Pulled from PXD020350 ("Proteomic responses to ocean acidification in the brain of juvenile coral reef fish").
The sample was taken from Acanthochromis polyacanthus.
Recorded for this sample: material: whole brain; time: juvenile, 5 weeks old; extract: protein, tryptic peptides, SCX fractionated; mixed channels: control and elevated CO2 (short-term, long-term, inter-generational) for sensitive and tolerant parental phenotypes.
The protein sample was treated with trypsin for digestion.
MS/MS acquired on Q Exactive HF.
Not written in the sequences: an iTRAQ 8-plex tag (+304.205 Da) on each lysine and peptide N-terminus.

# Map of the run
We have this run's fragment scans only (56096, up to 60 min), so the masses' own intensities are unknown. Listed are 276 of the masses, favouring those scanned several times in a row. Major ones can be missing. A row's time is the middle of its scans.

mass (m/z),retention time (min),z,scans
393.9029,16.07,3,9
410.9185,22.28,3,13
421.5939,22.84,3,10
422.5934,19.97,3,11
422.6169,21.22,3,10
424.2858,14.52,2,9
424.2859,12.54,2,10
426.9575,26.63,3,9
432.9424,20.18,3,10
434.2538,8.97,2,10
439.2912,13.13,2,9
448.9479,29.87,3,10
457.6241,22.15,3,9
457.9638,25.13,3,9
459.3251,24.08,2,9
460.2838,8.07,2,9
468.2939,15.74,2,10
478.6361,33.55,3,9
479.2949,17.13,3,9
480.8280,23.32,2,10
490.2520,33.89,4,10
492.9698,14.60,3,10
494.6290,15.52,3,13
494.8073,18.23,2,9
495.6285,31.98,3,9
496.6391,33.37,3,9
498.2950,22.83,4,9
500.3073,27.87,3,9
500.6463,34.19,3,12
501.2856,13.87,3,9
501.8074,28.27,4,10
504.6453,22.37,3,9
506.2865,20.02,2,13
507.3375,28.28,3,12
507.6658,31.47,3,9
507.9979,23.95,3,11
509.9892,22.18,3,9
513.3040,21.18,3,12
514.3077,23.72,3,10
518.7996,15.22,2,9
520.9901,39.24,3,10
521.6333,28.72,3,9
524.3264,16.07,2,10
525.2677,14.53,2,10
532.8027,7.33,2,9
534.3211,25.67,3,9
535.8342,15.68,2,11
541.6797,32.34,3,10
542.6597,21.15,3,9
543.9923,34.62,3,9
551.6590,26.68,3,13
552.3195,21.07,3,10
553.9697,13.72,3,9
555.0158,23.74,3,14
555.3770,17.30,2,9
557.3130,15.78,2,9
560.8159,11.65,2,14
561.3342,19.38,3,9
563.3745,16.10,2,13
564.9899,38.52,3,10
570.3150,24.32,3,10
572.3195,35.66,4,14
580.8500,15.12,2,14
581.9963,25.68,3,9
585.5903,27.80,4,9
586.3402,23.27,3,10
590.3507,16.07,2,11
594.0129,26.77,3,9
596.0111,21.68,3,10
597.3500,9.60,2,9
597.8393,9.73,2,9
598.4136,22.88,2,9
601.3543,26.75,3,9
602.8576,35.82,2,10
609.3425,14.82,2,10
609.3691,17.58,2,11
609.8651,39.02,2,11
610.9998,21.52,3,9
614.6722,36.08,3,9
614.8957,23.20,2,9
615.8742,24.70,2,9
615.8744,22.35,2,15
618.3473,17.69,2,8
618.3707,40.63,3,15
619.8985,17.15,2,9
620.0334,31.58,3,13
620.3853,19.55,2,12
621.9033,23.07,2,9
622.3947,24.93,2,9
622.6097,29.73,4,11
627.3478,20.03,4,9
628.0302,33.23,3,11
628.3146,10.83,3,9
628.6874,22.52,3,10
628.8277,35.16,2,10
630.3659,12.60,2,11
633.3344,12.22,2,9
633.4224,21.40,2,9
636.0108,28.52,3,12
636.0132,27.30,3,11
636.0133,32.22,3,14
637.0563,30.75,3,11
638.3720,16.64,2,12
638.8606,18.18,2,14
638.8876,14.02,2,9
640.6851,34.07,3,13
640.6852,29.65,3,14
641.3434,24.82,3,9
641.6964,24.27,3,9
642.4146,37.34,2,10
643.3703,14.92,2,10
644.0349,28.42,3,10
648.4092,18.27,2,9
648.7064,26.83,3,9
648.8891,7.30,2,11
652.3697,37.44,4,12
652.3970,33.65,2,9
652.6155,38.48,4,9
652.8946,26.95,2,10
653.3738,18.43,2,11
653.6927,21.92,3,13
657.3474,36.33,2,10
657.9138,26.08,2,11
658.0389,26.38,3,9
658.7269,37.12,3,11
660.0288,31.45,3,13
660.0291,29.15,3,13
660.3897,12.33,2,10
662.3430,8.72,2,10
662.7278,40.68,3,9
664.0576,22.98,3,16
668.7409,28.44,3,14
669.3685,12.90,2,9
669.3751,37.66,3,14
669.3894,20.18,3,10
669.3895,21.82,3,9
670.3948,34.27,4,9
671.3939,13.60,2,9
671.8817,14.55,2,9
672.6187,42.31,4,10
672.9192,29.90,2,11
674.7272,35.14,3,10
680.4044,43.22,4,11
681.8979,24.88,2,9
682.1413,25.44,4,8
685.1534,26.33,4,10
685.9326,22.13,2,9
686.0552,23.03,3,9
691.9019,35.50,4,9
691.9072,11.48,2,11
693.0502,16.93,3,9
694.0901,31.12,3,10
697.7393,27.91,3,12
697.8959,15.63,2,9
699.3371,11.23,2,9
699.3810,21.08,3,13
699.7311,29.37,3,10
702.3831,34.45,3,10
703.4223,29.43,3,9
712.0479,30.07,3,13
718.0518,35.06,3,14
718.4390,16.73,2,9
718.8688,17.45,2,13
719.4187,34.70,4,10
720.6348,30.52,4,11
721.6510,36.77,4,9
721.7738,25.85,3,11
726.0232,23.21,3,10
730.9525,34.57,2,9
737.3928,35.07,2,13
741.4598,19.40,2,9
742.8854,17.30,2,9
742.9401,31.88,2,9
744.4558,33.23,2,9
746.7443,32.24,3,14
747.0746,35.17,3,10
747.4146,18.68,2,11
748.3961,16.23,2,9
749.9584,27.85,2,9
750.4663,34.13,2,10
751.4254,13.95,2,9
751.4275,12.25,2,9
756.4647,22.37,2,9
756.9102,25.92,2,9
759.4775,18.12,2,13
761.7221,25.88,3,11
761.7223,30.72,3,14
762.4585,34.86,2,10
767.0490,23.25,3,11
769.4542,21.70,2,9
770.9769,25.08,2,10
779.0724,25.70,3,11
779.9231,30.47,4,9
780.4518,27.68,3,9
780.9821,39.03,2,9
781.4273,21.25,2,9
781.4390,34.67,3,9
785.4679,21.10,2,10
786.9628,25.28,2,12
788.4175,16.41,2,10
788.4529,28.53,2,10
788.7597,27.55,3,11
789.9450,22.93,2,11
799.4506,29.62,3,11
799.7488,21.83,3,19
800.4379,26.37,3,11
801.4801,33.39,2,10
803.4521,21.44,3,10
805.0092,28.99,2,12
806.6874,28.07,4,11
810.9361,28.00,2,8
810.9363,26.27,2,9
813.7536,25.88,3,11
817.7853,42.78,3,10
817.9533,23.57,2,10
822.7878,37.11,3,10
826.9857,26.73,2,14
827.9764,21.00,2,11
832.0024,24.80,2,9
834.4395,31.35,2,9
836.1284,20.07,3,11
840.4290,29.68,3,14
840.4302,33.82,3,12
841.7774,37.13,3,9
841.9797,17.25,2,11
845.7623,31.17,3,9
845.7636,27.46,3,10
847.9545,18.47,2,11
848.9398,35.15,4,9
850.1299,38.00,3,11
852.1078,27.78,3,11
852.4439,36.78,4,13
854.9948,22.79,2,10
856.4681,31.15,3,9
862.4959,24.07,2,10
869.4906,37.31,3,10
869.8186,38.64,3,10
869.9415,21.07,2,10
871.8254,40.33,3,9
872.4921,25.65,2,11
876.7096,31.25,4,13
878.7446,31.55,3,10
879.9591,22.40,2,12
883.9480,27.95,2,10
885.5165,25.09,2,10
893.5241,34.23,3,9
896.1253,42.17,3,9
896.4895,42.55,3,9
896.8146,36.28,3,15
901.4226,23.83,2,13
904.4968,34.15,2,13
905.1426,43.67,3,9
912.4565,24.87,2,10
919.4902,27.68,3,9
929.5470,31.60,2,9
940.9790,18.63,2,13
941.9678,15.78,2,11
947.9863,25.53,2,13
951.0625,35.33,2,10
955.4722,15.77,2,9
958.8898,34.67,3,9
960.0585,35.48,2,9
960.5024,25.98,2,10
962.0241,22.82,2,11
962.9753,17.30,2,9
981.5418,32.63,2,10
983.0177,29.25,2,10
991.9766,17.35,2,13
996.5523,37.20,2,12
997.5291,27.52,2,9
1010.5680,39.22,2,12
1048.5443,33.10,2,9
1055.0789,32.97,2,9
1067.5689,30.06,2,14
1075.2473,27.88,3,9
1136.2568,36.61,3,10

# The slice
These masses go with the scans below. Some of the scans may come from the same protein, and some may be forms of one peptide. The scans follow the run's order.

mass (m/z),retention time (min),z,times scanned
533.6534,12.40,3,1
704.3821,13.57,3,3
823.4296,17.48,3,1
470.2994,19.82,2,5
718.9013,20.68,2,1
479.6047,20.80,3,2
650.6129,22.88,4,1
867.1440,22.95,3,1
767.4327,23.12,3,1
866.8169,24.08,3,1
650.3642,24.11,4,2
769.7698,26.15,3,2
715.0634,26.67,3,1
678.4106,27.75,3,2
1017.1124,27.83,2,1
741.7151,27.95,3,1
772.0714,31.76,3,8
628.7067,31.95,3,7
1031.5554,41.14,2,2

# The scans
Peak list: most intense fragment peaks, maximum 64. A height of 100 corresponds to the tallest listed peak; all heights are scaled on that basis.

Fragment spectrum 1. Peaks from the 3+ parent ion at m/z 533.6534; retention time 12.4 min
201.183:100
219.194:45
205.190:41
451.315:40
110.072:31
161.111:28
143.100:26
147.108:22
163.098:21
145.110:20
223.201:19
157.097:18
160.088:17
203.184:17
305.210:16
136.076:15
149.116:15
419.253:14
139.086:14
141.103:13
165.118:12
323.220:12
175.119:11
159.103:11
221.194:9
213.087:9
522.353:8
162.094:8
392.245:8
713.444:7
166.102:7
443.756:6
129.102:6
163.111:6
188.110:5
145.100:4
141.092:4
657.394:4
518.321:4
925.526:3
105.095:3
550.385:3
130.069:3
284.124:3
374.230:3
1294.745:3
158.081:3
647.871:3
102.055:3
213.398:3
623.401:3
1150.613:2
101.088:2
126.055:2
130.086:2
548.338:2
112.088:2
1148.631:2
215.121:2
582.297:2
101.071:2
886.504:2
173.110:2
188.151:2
Best match: NVRPDYVK (confidence 0.90)
Source protein: Superoxide dismutase (A0A3Q1EHA7)
Labelled peaks:
mz,ion
112.088,R-NH3 immonium
136.076,Y immonium
305.210,tag ion
419.253,b1
443.756,b5^2
451.315,y1
518.321,b2
550.385,y2
657.394,b3-NH3
713.444,y3
886.504,b5
925.526,y5
1148.631,b7

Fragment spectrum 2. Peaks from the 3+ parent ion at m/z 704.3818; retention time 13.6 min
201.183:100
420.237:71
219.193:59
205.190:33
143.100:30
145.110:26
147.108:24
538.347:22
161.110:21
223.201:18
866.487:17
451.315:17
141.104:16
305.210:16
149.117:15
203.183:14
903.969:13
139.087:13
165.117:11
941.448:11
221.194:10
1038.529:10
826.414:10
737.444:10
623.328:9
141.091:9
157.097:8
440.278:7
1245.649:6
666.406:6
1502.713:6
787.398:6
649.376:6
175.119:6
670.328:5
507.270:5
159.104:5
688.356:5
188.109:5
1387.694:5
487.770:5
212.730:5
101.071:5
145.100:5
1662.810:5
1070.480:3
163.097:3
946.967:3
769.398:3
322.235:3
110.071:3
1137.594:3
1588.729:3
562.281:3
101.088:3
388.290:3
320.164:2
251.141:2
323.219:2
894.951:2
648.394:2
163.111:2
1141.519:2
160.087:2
Best match: no peptide assigned

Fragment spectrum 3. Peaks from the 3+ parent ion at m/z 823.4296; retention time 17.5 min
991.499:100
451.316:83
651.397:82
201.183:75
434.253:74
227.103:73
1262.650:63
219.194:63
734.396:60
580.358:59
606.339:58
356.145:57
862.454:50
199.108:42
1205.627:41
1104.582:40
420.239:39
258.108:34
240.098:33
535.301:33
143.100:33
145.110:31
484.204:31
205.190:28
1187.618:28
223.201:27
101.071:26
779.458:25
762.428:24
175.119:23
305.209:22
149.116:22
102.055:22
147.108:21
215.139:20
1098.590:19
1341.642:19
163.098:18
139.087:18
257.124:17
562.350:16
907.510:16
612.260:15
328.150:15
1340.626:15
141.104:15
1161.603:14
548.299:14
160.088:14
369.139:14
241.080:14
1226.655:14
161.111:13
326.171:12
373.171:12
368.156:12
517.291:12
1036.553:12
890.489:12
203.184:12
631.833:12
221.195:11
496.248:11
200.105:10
Best match: ETAQQELTPEEQQAEK at M+1 (confidence 0.99)
Source protein: Eukaryotic translation initiation factor 3 subunit J (EIF3J, A0A3Q1GG72)
Labelled peaks:
mz,ion
101.071,Q immonium
102.055,E immonium
199.108,internal TP
215.139,internal LT
227.103,internal PE
240.098,internal QE-H2O
257.124,internal QQ
258.108,internal QE
305.209,tag ion
328.150,internal TPE
356.145,internal PEE
434.253,b1
451.316,y1
484.204,internal PEEQ
517.291,b2-H2O
535.301,b2
562.350,y2-H2O
580.358,y2
606.339,b3
612.260,internal PEEQQ
631.833,y8^2
651.397,y3
734.396,b4
762.428,y4-NH3
779.458,y4
862.454,b5
890.489,y5-NH3
907.510,y5
991.499,b6
1036.553,y6
1104.582,b7
1187.618,b8-H2O
1205.627,b8
1262.650,y8

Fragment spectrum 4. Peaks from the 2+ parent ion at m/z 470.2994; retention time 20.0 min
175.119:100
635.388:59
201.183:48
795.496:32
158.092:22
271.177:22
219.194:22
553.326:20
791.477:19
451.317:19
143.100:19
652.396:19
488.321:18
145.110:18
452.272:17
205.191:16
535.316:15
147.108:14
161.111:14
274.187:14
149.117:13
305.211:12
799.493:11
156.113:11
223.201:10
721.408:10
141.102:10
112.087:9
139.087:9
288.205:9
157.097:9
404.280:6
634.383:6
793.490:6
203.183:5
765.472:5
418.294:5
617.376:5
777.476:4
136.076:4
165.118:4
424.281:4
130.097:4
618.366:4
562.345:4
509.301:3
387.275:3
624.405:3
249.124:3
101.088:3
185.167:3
Best match: no reliable match

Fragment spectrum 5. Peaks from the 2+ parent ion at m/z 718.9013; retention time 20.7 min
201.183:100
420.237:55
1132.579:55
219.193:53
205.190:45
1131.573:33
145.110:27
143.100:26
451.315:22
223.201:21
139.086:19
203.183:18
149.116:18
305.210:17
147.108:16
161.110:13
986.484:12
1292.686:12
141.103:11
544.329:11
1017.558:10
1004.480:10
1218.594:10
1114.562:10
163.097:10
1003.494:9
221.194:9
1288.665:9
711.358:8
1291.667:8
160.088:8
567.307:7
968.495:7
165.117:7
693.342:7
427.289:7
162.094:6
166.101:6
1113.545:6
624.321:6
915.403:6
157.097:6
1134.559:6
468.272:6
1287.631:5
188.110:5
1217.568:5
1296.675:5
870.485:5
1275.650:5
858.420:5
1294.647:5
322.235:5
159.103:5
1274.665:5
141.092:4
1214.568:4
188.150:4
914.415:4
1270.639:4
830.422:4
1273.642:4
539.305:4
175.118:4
Best match: DFGSFQK (confidence 0.99)
Source protein: Superoxide dismutase (A0A3Q1EHA7)
Labelled peaks:
mz,ion
305.210,tag ion
420.237,b1
451.315,y1
539.305,a2
567.307,b2
624.321,b3
693.342,b4-H2O
711.358,b4
858.420,b5
870.485,y5
986.484,b6
1017.558,y6

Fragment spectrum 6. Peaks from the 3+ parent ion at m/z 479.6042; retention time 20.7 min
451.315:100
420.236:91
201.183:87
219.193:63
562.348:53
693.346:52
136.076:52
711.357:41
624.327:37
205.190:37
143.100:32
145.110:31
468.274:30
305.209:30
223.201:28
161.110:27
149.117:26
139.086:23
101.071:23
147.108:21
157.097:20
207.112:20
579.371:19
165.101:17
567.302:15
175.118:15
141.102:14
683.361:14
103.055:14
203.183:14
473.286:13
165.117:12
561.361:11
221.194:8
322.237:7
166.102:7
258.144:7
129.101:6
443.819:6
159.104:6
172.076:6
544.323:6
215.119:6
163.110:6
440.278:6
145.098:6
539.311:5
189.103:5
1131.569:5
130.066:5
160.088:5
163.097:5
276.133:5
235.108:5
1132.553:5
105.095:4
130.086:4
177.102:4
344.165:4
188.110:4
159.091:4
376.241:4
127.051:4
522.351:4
The same neutral mass as scan 5, at another charge and at about the same time. The peaks in common include scan 5's b1, b2, b3, b4 and y1.
Best match: DFGSFQK (confidence 0.99)
Source protein: Superoxide dismutase (A0A3Q1EHA7)
Labelled peaks:
mz,ion
101.071,Q immonium
305.209,tag ion
420.236,b1
451.315,y1
539.311,a2
561.361,y2-H2O
562.348,y2-NH3
567.302,b2
579.371,y2
624.327,b3
683.361,a4
693.346,b4-H2O
711.357,b4

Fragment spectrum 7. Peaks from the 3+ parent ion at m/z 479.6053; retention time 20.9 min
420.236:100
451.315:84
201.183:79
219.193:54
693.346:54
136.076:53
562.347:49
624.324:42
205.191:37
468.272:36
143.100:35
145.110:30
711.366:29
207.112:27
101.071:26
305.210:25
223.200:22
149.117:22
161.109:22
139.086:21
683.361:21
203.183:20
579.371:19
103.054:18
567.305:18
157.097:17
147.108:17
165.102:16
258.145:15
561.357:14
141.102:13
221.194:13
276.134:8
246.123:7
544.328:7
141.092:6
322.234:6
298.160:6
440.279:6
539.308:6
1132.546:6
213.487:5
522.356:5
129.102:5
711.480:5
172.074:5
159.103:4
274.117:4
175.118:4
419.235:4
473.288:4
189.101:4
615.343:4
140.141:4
The same precursor as scan 6 and at about the same time. Shared peaks include that scan's b1, b2, b3, y1 and y2.
Best match: DFGSFQK (confidence 0.99)
Source protein: Superoxide dismutase (A0A3Q1EHA7)
Labelled peaks:
mz,ion
101.071,Q immonium
305.210,tag ion
420.236,b1
451.315,y1
539.308,a2
561.357,y2-H2O
562.347,y2-NH3
567.305,b2
579.371,y2
624.324,b3
693.346,b4-H2O

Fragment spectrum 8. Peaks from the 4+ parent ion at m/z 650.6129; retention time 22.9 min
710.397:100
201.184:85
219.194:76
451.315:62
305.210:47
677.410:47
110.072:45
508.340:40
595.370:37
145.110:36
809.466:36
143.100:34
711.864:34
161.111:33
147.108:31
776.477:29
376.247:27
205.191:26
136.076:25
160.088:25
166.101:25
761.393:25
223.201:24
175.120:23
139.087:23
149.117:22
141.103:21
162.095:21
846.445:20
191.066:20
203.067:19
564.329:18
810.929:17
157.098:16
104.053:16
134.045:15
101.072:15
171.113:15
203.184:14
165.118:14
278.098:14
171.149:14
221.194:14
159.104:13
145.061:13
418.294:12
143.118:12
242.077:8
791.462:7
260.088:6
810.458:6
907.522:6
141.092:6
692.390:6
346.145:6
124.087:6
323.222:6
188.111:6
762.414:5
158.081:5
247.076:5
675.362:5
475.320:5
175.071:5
Best match: AVEREPYTGDVVAVVN[+0.9840]SGK (confidence 0.99)
Source protein: Dihydropyrimidinase like 5a (A0A3Q1FEZ1)
Labelled peaks:
mz,ion
136.076,Y immonium
242.077,internal N[+0.9840]SG-H2O
260.088,internal N[+0.9840]SG
305.210,tag ion
376.247,b1
451.315,y1
475.320,b2
508.340,y2
595.370,y3
692.390,y4-H2O
710.397,y4
711.864,b10^2
761.393,b11^2
791.462,y5-H2O
809.466,y5
810.929,b12^2
846.445,b13^2

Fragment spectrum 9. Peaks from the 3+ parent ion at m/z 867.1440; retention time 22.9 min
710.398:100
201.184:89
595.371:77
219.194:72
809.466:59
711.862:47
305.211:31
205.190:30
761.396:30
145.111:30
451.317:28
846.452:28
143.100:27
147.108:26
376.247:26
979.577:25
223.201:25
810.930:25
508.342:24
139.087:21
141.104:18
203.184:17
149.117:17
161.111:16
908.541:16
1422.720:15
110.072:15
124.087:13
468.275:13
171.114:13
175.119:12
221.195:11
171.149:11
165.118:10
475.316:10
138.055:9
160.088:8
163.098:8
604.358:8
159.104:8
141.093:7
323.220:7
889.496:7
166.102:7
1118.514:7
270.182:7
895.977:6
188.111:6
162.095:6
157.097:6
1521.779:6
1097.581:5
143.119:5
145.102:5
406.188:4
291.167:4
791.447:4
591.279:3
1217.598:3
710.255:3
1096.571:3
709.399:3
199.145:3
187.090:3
The same neutral mass as scan 8, in a different charge state and at about the same time. Shared peaks include that scan's b11^2, b12^2, b13^2, y1, y2, y3, y4 and y5.
Best match: AVEREPYTGDVVAVVN[+0.9840]SGK (confidence 0.99)
Source protein: Dihydropyrimidinase like 5a (A0A3Q1FEZ1)
Labelled peaks:
mz,ion
143.119,internal VA-CO
171.114,internal VA
171.149,internal VV-CO
199.145,internal VV
270.182,internal VVA
305.211,tag ion
376.247,b1
451.317,y1
475.316,b2
508.342,y2
595.371,y3
604.358,b3
710.398,y4
711.862,b10^2
761.396,b11^2
791.447,y5-H2O
809.466,y5
810.930,b12^2
846.452,b13^2
889.496,b5
895.977,b14^2
908.541,y6
979.577,y7
1422.720,b10
1521.779,b11

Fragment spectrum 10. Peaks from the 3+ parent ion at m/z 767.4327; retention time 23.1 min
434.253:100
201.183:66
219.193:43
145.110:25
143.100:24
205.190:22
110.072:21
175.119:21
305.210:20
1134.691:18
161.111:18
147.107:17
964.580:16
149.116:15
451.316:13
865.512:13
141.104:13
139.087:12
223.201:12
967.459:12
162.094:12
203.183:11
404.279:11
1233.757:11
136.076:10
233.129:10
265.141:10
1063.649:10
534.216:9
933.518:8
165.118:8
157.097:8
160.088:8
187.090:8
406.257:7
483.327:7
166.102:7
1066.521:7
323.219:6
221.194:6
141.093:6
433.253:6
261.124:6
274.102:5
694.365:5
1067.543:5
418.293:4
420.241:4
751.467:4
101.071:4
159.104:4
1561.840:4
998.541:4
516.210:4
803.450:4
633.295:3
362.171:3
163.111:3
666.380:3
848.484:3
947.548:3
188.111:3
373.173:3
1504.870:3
Best match: EPYTGDVVAVVNSGKR at M+1 (confidence 0.99)
Source protein: Dihydropyrimidinase like 5a (A0A3Q1FEZ1)
Labelled peaks:
mz,ion
136.076,Y immonium
175.119,y1
274.102,internal TGD
305.210,tag ion
362.171,internal PYT
373.173,internal TGDV
406.257,a1
433.253,y5^2
434.253,b1
534.216,internal PYTGD
666.380,a3
694.365,b3
751.467,y4
803.450,y13^2
848.484,y5-NH3
865.512,y5
933.518,y15^2
947.548,y6-NH3
964.580,y6
967.459,b6
1063.649,y7
1066.521,b7
1134.691,y8
1233.757,y9
1504.870,y12

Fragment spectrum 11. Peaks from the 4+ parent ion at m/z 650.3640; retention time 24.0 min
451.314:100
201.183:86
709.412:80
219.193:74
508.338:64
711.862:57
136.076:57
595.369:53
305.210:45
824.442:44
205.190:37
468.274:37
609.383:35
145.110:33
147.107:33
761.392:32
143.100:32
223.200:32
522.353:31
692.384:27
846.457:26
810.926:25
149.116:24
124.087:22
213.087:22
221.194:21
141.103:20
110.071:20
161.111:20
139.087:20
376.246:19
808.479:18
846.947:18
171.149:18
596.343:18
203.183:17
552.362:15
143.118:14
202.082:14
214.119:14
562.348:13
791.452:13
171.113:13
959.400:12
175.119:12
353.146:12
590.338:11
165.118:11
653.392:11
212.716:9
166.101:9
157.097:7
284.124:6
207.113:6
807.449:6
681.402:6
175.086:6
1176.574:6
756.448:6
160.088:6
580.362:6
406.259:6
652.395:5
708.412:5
Compared with scan 9, this peptide measures about 0.98 Da lighter. Recurring here: scan 9's b1, b10^2, b11^2, b12^2, y1, y2 and y3. Moved by the same mass: scan 9's y4 to 709.412, y5 to 808.479.
Best match: AVEREPYTGDVVAVVNSGK (confidence 0.99)
Source protein: Dihydropyrimidinase like 5a (A0A3Q1FEZ1)
Labelled peaks:
mz,ion
136.076,Y immonium
305.210,tag ion
376.246,b1
451.314,y1
508.338,y2
595.369,y3
692.384,y4-NH3
709.412,y4
711.862,b10^2
761.392,b11^2
791.452,y5-NH3
808.479,y5
810.926,b12^2
846.947,y14-NH3^2

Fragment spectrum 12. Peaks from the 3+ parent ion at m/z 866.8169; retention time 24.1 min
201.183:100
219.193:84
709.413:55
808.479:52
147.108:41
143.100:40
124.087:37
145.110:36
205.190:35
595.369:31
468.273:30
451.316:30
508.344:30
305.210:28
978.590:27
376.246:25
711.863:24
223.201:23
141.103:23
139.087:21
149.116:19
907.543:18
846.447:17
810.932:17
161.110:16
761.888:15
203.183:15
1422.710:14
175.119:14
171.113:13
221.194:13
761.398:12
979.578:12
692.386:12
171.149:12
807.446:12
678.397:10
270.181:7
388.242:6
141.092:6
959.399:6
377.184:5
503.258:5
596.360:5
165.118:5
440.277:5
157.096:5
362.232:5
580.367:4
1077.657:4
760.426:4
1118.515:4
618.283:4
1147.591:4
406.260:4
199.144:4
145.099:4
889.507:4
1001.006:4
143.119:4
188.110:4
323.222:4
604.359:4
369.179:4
Same neutral mass as scan 11, in a different charge state and at about the same time. Recurring here: scan 11's b10^2, b11^2, b12^2, y1, y2, y3, y4 and y5.
Best match: AVEREPYTGDVVAVVNSGK (confidence 0.99)
Source protein: Dihydropyrimidinase like 5a (A0A3Q1FEZ1)
Labelled peaks:
mz,ion
270.181,internal VVA
305.210,tag ion
376.246,b1
451.316,y1
508.344,y2
595.369,y3
604.359,b3
692.386,y4-NH3
709.413,y4
711.863,b10^2
761.398,b11^2
808.479,y5
810.932,b12^2
846.447,b13^2
889.507,b5
907.543,y6
978.590,y7
1077.657,y8
1422.710,b10

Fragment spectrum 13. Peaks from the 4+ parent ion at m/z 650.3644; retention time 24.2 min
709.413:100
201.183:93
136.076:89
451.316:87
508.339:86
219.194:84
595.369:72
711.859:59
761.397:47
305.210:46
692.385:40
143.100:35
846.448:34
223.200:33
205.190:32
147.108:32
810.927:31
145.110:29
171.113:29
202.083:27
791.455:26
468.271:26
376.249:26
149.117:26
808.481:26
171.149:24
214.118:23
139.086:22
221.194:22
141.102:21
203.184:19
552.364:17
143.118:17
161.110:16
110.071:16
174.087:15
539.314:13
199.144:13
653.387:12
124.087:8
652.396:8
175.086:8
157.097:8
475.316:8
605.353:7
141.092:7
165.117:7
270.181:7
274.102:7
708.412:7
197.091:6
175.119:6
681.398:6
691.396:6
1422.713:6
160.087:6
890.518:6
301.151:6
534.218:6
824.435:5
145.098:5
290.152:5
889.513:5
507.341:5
Same neutral mass as scan 12, in a different charge state and at about the same time. Recurring here: that scan's b11^2, b12^2, b13^2, y1, y2, y3, y4 and y5.
Best match: AVEREPYTGDVVAVVNSGK (confidence 0.99)
Source protein: Dihydropyrimidinase like 5a (A0A3Q1FEZ1)
Labelled peaks:
mz,ion
136.076,Y immonium
143.118,internal VA-CO
171.113,internal VA
171.149,internal VV-CO
174.087,internal NS-CO
199.144,internal VV
202.083,internal NS
214.118,internal VN
270.181,internal VVA
274.102,internal TGD
301.151,internal VNS
305.210,tag ion
376.249,b1
451.316,y1
475.316,b2
508.339,y2
534.218,internal PYTGD
595.369,y3
691.396,y4-H2O
692.385,y4-NH3
709.413,y4
711.859,b10^2
761.397,b11^2
791.455,y5-NH3
808.481,y5
810.927,b12^2
846.448,b13^2
889.513,b5
890.518,y6-NH3
1422.713,b10

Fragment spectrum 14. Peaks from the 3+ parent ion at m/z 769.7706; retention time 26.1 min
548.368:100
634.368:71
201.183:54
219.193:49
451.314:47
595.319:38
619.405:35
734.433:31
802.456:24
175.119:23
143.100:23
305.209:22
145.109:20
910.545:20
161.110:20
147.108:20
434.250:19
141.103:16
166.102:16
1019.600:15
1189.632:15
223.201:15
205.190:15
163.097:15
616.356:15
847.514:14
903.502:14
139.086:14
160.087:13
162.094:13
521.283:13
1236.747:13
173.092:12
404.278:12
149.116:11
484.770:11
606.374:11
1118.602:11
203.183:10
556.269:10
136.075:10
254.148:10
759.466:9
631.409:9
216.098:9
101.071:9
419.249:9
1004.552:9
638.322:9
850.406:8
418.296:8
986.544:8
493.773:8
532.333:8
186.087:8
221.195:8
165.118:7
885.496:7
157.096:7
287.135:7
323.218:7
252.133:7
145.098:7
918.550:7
Best match: ESLPATTNAVTALDAPK (confidence 0.99)
Source protein: Tenascin Cb (A0A3Q1F8K3)
Labelled peaks:
mz,ion
145.098,internal AT-CO
173.092,internal AT
186.087,internal NA
216.098,internal TN
287.135,internal TNA
305.209,tag ion
434.250,b1
451.314,y1
521.283,b2
548.368,y2
556.269,internal PATTNA
606.374,a3
616.356,b3-H2O
619.405,y3
634.368,b3
734.433,y4
802.456,b5
847.514,y5
885.496,b6-H2O
903.502,b6
918.550,y6
986.544,b7-H2O
1004.552,b7
1019.600,y7
1118.602,b8
1189.632,b9

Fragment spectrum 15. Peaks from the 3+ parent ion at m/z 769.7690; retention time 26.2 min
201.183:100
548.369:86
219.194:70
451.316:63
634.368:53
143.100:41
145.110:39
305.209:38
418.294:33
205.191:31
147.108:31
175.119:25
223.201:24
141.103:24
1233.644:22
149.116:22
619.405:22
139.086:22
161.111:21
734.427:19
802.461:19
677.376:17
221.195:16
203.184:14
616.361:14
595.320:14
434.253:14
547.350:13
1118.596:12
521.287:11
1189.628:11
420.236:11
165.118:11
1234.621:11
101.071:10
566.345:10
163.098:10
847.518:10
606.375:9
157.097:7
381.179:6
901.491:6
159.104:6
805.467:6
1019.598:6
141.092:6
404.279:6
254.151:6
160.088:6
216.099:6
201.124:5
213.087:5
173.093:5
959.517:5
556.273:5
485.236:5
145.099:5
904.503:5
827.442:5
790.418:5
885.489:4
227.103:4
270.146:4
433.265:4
The same precursor as scan 14 and at about the same time. Shared peaks include scan 14's b8, b9, y1, y2, y3, y4, y5 and y7.
Best match: ESLPATTNAVTALDAPK (confidence 0.99)
Source protein: Tenascin Cb (A0A3Q1F8K3)
Labelled peaks:
mz,ion
305.209,tag ion
434.253,b1
451.316,y1
485.236,internal PATTN
521.287,b2
548.369,y2
556.273,internal PATTNA
606.375,a3
616.361,b3-H2O
619.405,y3
634.368,b3
734.427,y4
802.461,b5
847.518,y5
885.489,b6-H2O
1019.598,y7
1118.596,b8
1189.628,b9

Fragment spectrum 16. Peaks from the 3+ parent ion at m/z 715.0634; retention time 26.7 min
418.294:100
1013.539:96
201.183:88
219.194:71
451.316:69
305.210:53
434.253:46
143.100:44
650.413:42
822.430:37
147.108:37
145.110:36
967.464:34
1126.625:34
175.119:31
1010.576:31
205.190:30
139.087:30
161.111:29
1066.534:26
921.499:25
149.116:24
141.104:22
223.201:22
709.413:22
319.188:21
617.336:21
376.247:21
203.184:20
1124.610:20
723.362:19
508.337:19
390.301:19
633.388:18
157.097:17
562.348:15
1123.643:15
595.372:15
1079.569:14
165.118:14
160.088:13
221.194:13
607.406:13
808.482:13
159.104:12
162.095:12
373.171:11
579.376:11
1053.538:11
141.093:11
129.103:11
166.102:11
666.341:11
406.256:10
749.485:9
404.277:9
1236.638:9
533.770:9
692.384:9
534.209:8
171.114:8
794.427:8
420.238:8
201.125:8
Against scan 11, this peptide measures about 455.26 Da lighter. Shared peaks include that scan's y1, y2, y3, y4 and y5.
Best match: EPYTGDVVAVVNSGK (confidence 0.99)
Source protein: Dihydropyrimidinase like 5a (A0A3Q1FEZ1)
Labelled peaks:
mz,ion
305.210,tag ion
406.256,a1
434.253,b1
451.316,y1
508.337,y2
595.372,y3
692.384,y4-NH3
709.413,y4
808.482,y5
967.464,b6
1066.534,b7
1236.638,b9

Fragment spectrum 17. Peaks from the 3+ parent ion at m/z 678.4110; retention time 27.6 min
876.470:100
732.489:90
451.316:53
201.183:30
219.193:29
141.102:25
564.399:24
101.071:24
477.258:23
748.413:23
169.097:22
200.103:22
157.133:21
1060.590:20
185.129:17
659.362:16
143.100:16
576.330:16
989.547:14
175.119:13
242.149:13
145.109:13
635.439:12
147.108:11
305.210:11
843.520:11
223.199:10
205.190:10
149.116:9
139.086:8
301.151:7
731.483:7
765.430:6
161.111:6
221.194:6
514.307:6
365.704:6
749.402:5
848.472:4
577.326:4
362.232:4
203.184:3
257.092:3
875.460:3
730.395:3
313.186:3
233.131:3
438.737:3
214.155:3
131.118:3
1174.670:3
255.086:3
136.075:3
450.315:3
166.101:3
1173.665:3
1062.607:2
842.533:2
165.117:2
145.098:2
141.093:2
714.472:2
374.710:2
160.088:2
Best match: GDVTAQIALQPALK (confidence 0.99)
Source protein: Superoxide dismutase (A0A3Q1EHA7)
Labelled peaks:
mz,ion
101.071,Q immonium
141.102,internal PA-CO
157.133,internal IA-CO
169.097,internal PA
185.129,internal IA
200.103,internal AQ
214.155,internal QI-CO
242.149,internal QI
301.151,internal TAQ
305.210,tag ion
313.186,internal AQI
362.232,b1
451.316,y1
477.258,b2
564.399,y2
576.330,b3
635.439,y3
659.362,b4-H2O
730.395,b5-H2O
732.489,y4
748.413,b5
843.520,y5-NH3
848.472,a6
876.470,b6
989.547,b7
1060.590,b8
1173.665,b9
1174.670,b9 13C

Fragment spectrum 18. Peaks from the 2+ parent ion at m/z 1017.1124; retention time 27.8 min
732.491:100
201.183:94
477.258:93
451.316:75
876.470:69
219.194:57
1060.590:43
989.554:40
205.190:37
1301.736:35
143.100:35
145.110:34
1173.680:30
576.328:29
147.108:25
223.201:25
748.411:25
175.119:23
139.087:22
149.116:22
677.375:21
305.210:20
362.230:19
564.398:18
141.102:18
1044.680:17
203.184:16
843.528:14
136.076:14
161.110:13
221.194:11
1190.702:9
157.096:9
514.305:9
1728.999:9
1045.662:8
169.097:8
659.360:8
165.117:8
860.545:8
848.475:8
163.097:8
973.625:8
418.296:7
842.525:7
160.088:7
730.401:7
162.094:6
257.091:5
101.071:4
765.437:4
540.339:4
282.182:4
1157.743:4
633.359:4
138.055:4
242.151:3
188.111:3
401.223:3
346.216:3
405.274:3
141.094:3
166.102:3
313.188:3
The same neutral mass as scan 17, at another charge and at about the same time. The peaks in common include scan 17's b5, b6, b7, b8, b9, y1, y2 and y4.
Best match: GDVTAQIALQPALK (confidence 0.99)
Source protein: Superoxide dismutase (A0A3Q1EHA7)
Labelled peaks:
mz,ion
101.071,Q immonium
141.102,internal PA-CO
169.097,internal PA
242.151,internal QI
282.182,internal PAL
305.210,tag ion
313.188,internal AQI
362.230,b1
451.316,y1
477.258,b2
564.398,y2
576.328,b3
659.360,b4-H2O
677.375,b4
730.401,b5-H2O
732.491,y4
748.411,b5
843.528,y5-NH3
848.475,a6
860.545,y5
876.470,b6
973.625,y6
989.554,b7
1044.680,y7
1060.590,b8
1157.743,y8
1173.680,b9
1301.736,b10

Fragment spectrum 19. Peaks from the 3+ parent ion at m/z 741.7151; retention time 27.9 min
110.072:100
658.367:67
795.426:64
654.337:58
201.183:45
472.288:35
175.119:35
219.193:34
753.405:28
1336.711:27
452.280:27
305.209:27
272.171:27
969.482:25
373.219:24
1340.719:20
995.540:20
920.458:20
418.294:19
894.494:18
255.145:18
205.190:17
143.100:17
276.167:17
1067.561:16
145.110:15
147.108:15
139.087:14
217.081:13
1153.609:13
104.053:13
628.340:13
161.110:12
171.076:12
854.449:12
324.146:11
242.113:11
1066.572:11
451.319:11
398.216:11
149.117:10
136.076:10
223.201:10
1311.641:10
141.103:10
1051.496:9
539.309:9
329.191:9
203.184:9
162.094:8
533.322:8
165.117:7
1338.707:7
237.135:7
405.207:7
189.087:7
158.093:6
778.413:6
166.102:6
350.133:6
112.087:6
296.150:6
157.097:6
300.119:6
Best match: FSDVTDTSATVHWVTPR (confidence 0.99)
Source protein: Tenascin Cb (A0A3Q1F8K3)
Labelled peaks:
mz,ion
110.072,H immonium
112.087,R-NH3 immonium
158.093,y1-NH3
171.076,internal TS-H2O
175.119,y1
189.087,internal TS
217.081,internal TD
237.135,internal VH
255.145,y2-NH3
272.171,y2
296.150,internal HW-CO
324.146,internal HW
373.219,y3
398.216,y6^2
452.280,b1
472.288,y4
539.309,b2
654.337,b3
658.367,y5
753.405,b4
795.426,y6
854.449,b5
894.494,y7
969.482,b6
995.540,y8
1066.572,y9
1153.609,y10
1311.641,b10-H2O

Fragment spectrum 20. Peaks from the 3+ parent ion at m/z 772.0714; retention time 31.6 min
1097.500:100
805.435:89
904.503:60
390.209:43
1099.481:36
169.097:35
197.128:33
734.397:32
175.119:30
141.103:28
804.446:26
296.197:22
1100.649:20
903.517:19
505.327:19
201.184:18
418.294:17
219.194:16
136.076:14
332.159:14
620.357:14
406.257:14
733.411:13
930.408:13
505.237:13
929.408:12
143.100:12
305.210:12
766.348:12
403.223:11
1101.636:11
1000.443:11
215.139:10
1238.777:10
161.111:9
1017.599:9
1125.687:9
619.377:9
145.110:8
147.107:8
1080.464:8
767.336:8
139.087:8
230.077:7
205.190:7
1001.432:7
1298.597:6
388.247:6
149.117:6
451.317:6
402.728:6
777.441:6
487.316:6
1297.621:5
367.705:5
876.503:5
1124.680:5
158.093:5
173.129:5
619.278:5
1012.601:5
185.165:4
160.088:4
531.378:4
Best match: no reliable match

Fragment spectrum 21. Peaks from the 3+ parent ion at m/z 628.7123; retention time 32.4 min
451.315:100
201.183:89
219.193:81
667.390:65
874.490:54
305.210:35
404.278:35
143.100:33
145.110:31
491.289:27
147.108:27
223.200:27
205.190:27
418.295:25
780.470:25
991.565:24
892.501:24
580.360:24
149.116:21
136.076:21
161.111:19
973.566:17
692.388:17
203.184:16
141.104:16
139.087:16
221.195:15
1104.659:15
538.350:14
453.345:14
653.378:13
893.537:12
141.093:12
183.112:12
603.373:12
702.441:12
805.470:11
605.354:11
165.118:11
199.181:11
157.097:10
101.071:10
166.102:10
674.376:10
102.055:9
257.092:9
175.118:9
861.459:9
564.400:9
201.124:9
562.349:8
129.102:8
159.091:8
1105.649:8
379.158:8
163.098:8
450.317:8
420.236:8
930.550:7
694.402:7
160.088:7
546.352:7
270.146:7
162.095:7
Best match: VSNSLSVLLSEK (confidence 0.99)
Source protein: Eukaryotic translation initiation factor 3 subunit J (EIF3J, A0A3Q1GG72)
Labelled peaks:
mz,ion
102.055,E immonium
305.210,tag ion
404.278,b1
451.315,y1
562.349,y2-H2O
580.360,y2
605.354,b3
667.390,y3
674.376,b4-H2O
692.388,b4
780.470,y4
805.470,b5
874.490,b6-H2O
892.501,b6
973.566,b7-H2O
991.565,b7
1104.659,b8

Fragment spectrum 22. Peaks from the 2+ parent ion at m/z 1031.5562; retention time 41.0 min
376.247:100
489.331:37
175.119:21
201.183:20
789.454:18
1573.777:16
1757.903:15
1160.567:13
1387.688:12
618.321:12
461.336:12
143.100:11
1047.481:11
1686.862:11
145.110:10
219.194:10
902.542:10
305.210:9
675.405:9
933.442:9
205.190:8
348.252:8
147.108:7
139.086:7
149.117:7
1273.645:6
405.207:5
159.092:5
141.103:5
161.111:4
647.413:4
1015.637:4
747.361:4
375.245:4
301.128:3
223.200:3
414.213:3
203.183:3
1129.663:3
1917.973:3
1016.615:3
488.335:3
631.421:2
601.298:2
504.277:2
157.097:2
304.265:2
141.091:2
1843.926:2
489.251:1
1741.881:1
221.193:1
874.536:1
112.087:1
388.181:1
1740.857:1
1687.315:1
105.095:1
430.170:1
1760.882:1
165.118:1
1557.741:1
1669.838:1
Best match: AIWNIINWENVTER (confidence 0.99)
Source protein: Superoxide dismutase (A0A3Q1EHA7)
Labelled peaks:
mz,ion
112.087,R-NH3 immonium
159.092,W immonium
175.119,y1
301.128,internal WN
305.210,tag ion
348.252,a1
376.247,b1
388.181,y3-NH3
405.207,y3
414.213,internal IWN
430.170,internal NWE
461.336,a2
489.331,b2
504.277,y4
601.298,y5-NH3
618.321,y5
647.413,a3
675.405,b3
747.361,y6
789.454,b4
902.542,b5
933.442,y7
1015.637,b6
1047.481,y8
1129.663,b7
1160.567,y9
1273.645,y10
1387.688,y11
1573.777,y12
1669.838,y13-NH3
1686.862,y13

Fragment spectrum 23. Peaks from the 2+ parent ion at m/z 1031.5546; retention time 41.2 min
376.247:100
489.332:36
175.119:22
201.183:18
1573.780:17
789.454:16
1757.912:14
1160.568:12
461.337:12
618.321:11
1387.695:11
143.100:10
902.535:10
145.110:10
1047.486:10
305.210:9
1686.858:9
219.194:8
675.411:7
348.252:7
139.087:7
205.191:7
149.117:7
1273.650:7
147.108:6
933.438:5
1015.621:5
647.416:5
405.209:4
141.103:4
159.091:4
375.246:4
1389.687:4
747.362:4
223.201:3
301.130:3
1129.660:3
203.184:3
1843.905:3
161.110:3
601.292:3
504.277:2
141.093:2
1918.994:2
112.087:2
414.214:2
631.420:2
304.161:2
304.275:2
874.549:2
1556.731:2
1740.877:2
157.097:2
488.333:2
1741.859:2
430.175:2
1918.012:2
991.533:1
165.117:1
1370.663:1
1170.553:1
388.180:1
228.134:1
Same precursor as scan 22 and at about the same time. Recurring here: scan 22's y6, y7, y8, y9, y10, y11, y12 and y13.
Best match: AIWNIINWENVTER (confidence 0.99)
Source protein: Superoxide dismutase (A0A3Q1EHA7)
Labelled peaks:
mz,ion
112.087,R-NH3 immonium
159.091,W immonium
175.119,y1
228.134,internal NI
301.130,internal WN
304.161,y2
305.210,tag ion
348.252,a1
376.247,b1
388.180,y3-NH3
405.209,y3
414.214,internal IWN
461.337,a2
489.332,b2
504.277,y4
601.292,y5-NH3
618.321,y5
647.416,a3
675.411,b3
747.362,y6
789.454,b4
874.549,a5
902.535,b5
933.438,y7
1015.621,b6
1047.486,y8
1129.660,b7
1160.568,y9
1273.650,y10
1370.663,y11-NH3
1387.695,y11
1573.780,y12
1686.858,y13

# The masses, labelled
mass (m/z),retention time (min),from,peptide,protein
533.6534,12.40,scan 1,NVRPDYVK,Superoxide dismutase (A0A3Q1EHA7)
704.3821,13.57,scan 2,no label,-
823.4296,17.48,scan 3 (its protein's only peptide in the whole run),ETAQQELTPEEQQAEK at M+1,EIF3J (rests on one peptide)
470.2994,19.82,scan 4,no label,-
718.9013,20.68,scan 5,DFGSFQK,Superoxide dismutase (A0A3Q1EHA7)
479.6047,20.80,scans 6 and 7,DFGSFQK,Superoxide dismutase (A0A3Q1EHA7)
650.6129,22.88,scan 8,AVEREPYTGDVVAVVN[+0.9840]SGK,Dihydropyrimidinase like 5a (A0A3Q1FEZ1)
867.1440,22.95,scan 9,AVEREPYTGDVVAVVN[+0.9840]SGK,Dihydropyrimidinase like 5a (A0A3Q1FEZ1)
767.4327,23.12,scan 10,EPYTGDVVAVVNSGKR at M+1,Dihydropyrimidinase like 5a (A0A3Q1FEZ1)
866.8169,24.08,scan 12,AVEREPYTGDVVAVVNSGK,Dihydropyrimidinase like 5a (A0A3Q1FEZ1)
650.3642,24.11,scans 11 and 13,AVEREPYTGDVVAVVNSGK,Dihydropyrimidinase like 5a (A0A3Q1FEZ1)
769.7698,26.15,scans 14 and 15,ESLPATTNAVTALDAPK,Tenascin Cb (A0A3Q1F8K3)
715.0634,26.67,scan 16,EPYTGDVVAVVNSGK,Dihydropyrimidinase like 5a (A0A3Q1FEZ1)
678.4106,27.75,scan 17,GDVTAQIALQPALK,Superoxide dismutase (A0A3Q1EHA7)
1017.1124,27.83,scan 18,GDVTAQIALQPALK,Superoxide dismutase (A0A3Q1EHA7)
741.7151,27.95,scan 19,FSDVTDTSATVHWVTPR,Tenascin Cb (A0A3Q1F8K3)
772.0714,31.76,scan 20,no label,-
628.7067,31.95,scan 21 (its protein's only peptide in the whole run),VSNSLSVLLSEK,EIF3J (rests on one peptide)
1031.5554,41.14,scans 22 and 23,AIWNIINWENVTER,Superoxide dismutase (A0A3Q1EHA7)

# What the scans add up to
- Scans 1, 5, 6, 7, 17, 18, 22 and 23: 4 peptides of Superoxide dismutase (A0A3Q1EHA7). These scans cover residues 80-93, 128-134 and 199-220 of its 226 residues.
- Scans 3 and 21: 2 peptides of Eukaryotic translation initiation factor 3 subunit J (EIF3J, A0A3Q1GG72). These scans cover residues 82-97 and 182-193 of its 240 residues.
- Scans 8, 9, 10, 11, 12, 13 and 16: 3 peptides of Dihydropyrimidinase like 5a (A0A3Q1FEZ1). These scans cover residues 494-513 of its 572 residues.
- Scans 14, 15 and 19: 2 peptides of Tenascin Cb (A0A3Q1F8K3). These scans cover residues 919-935 and 1119-1135 of its 1602 residues.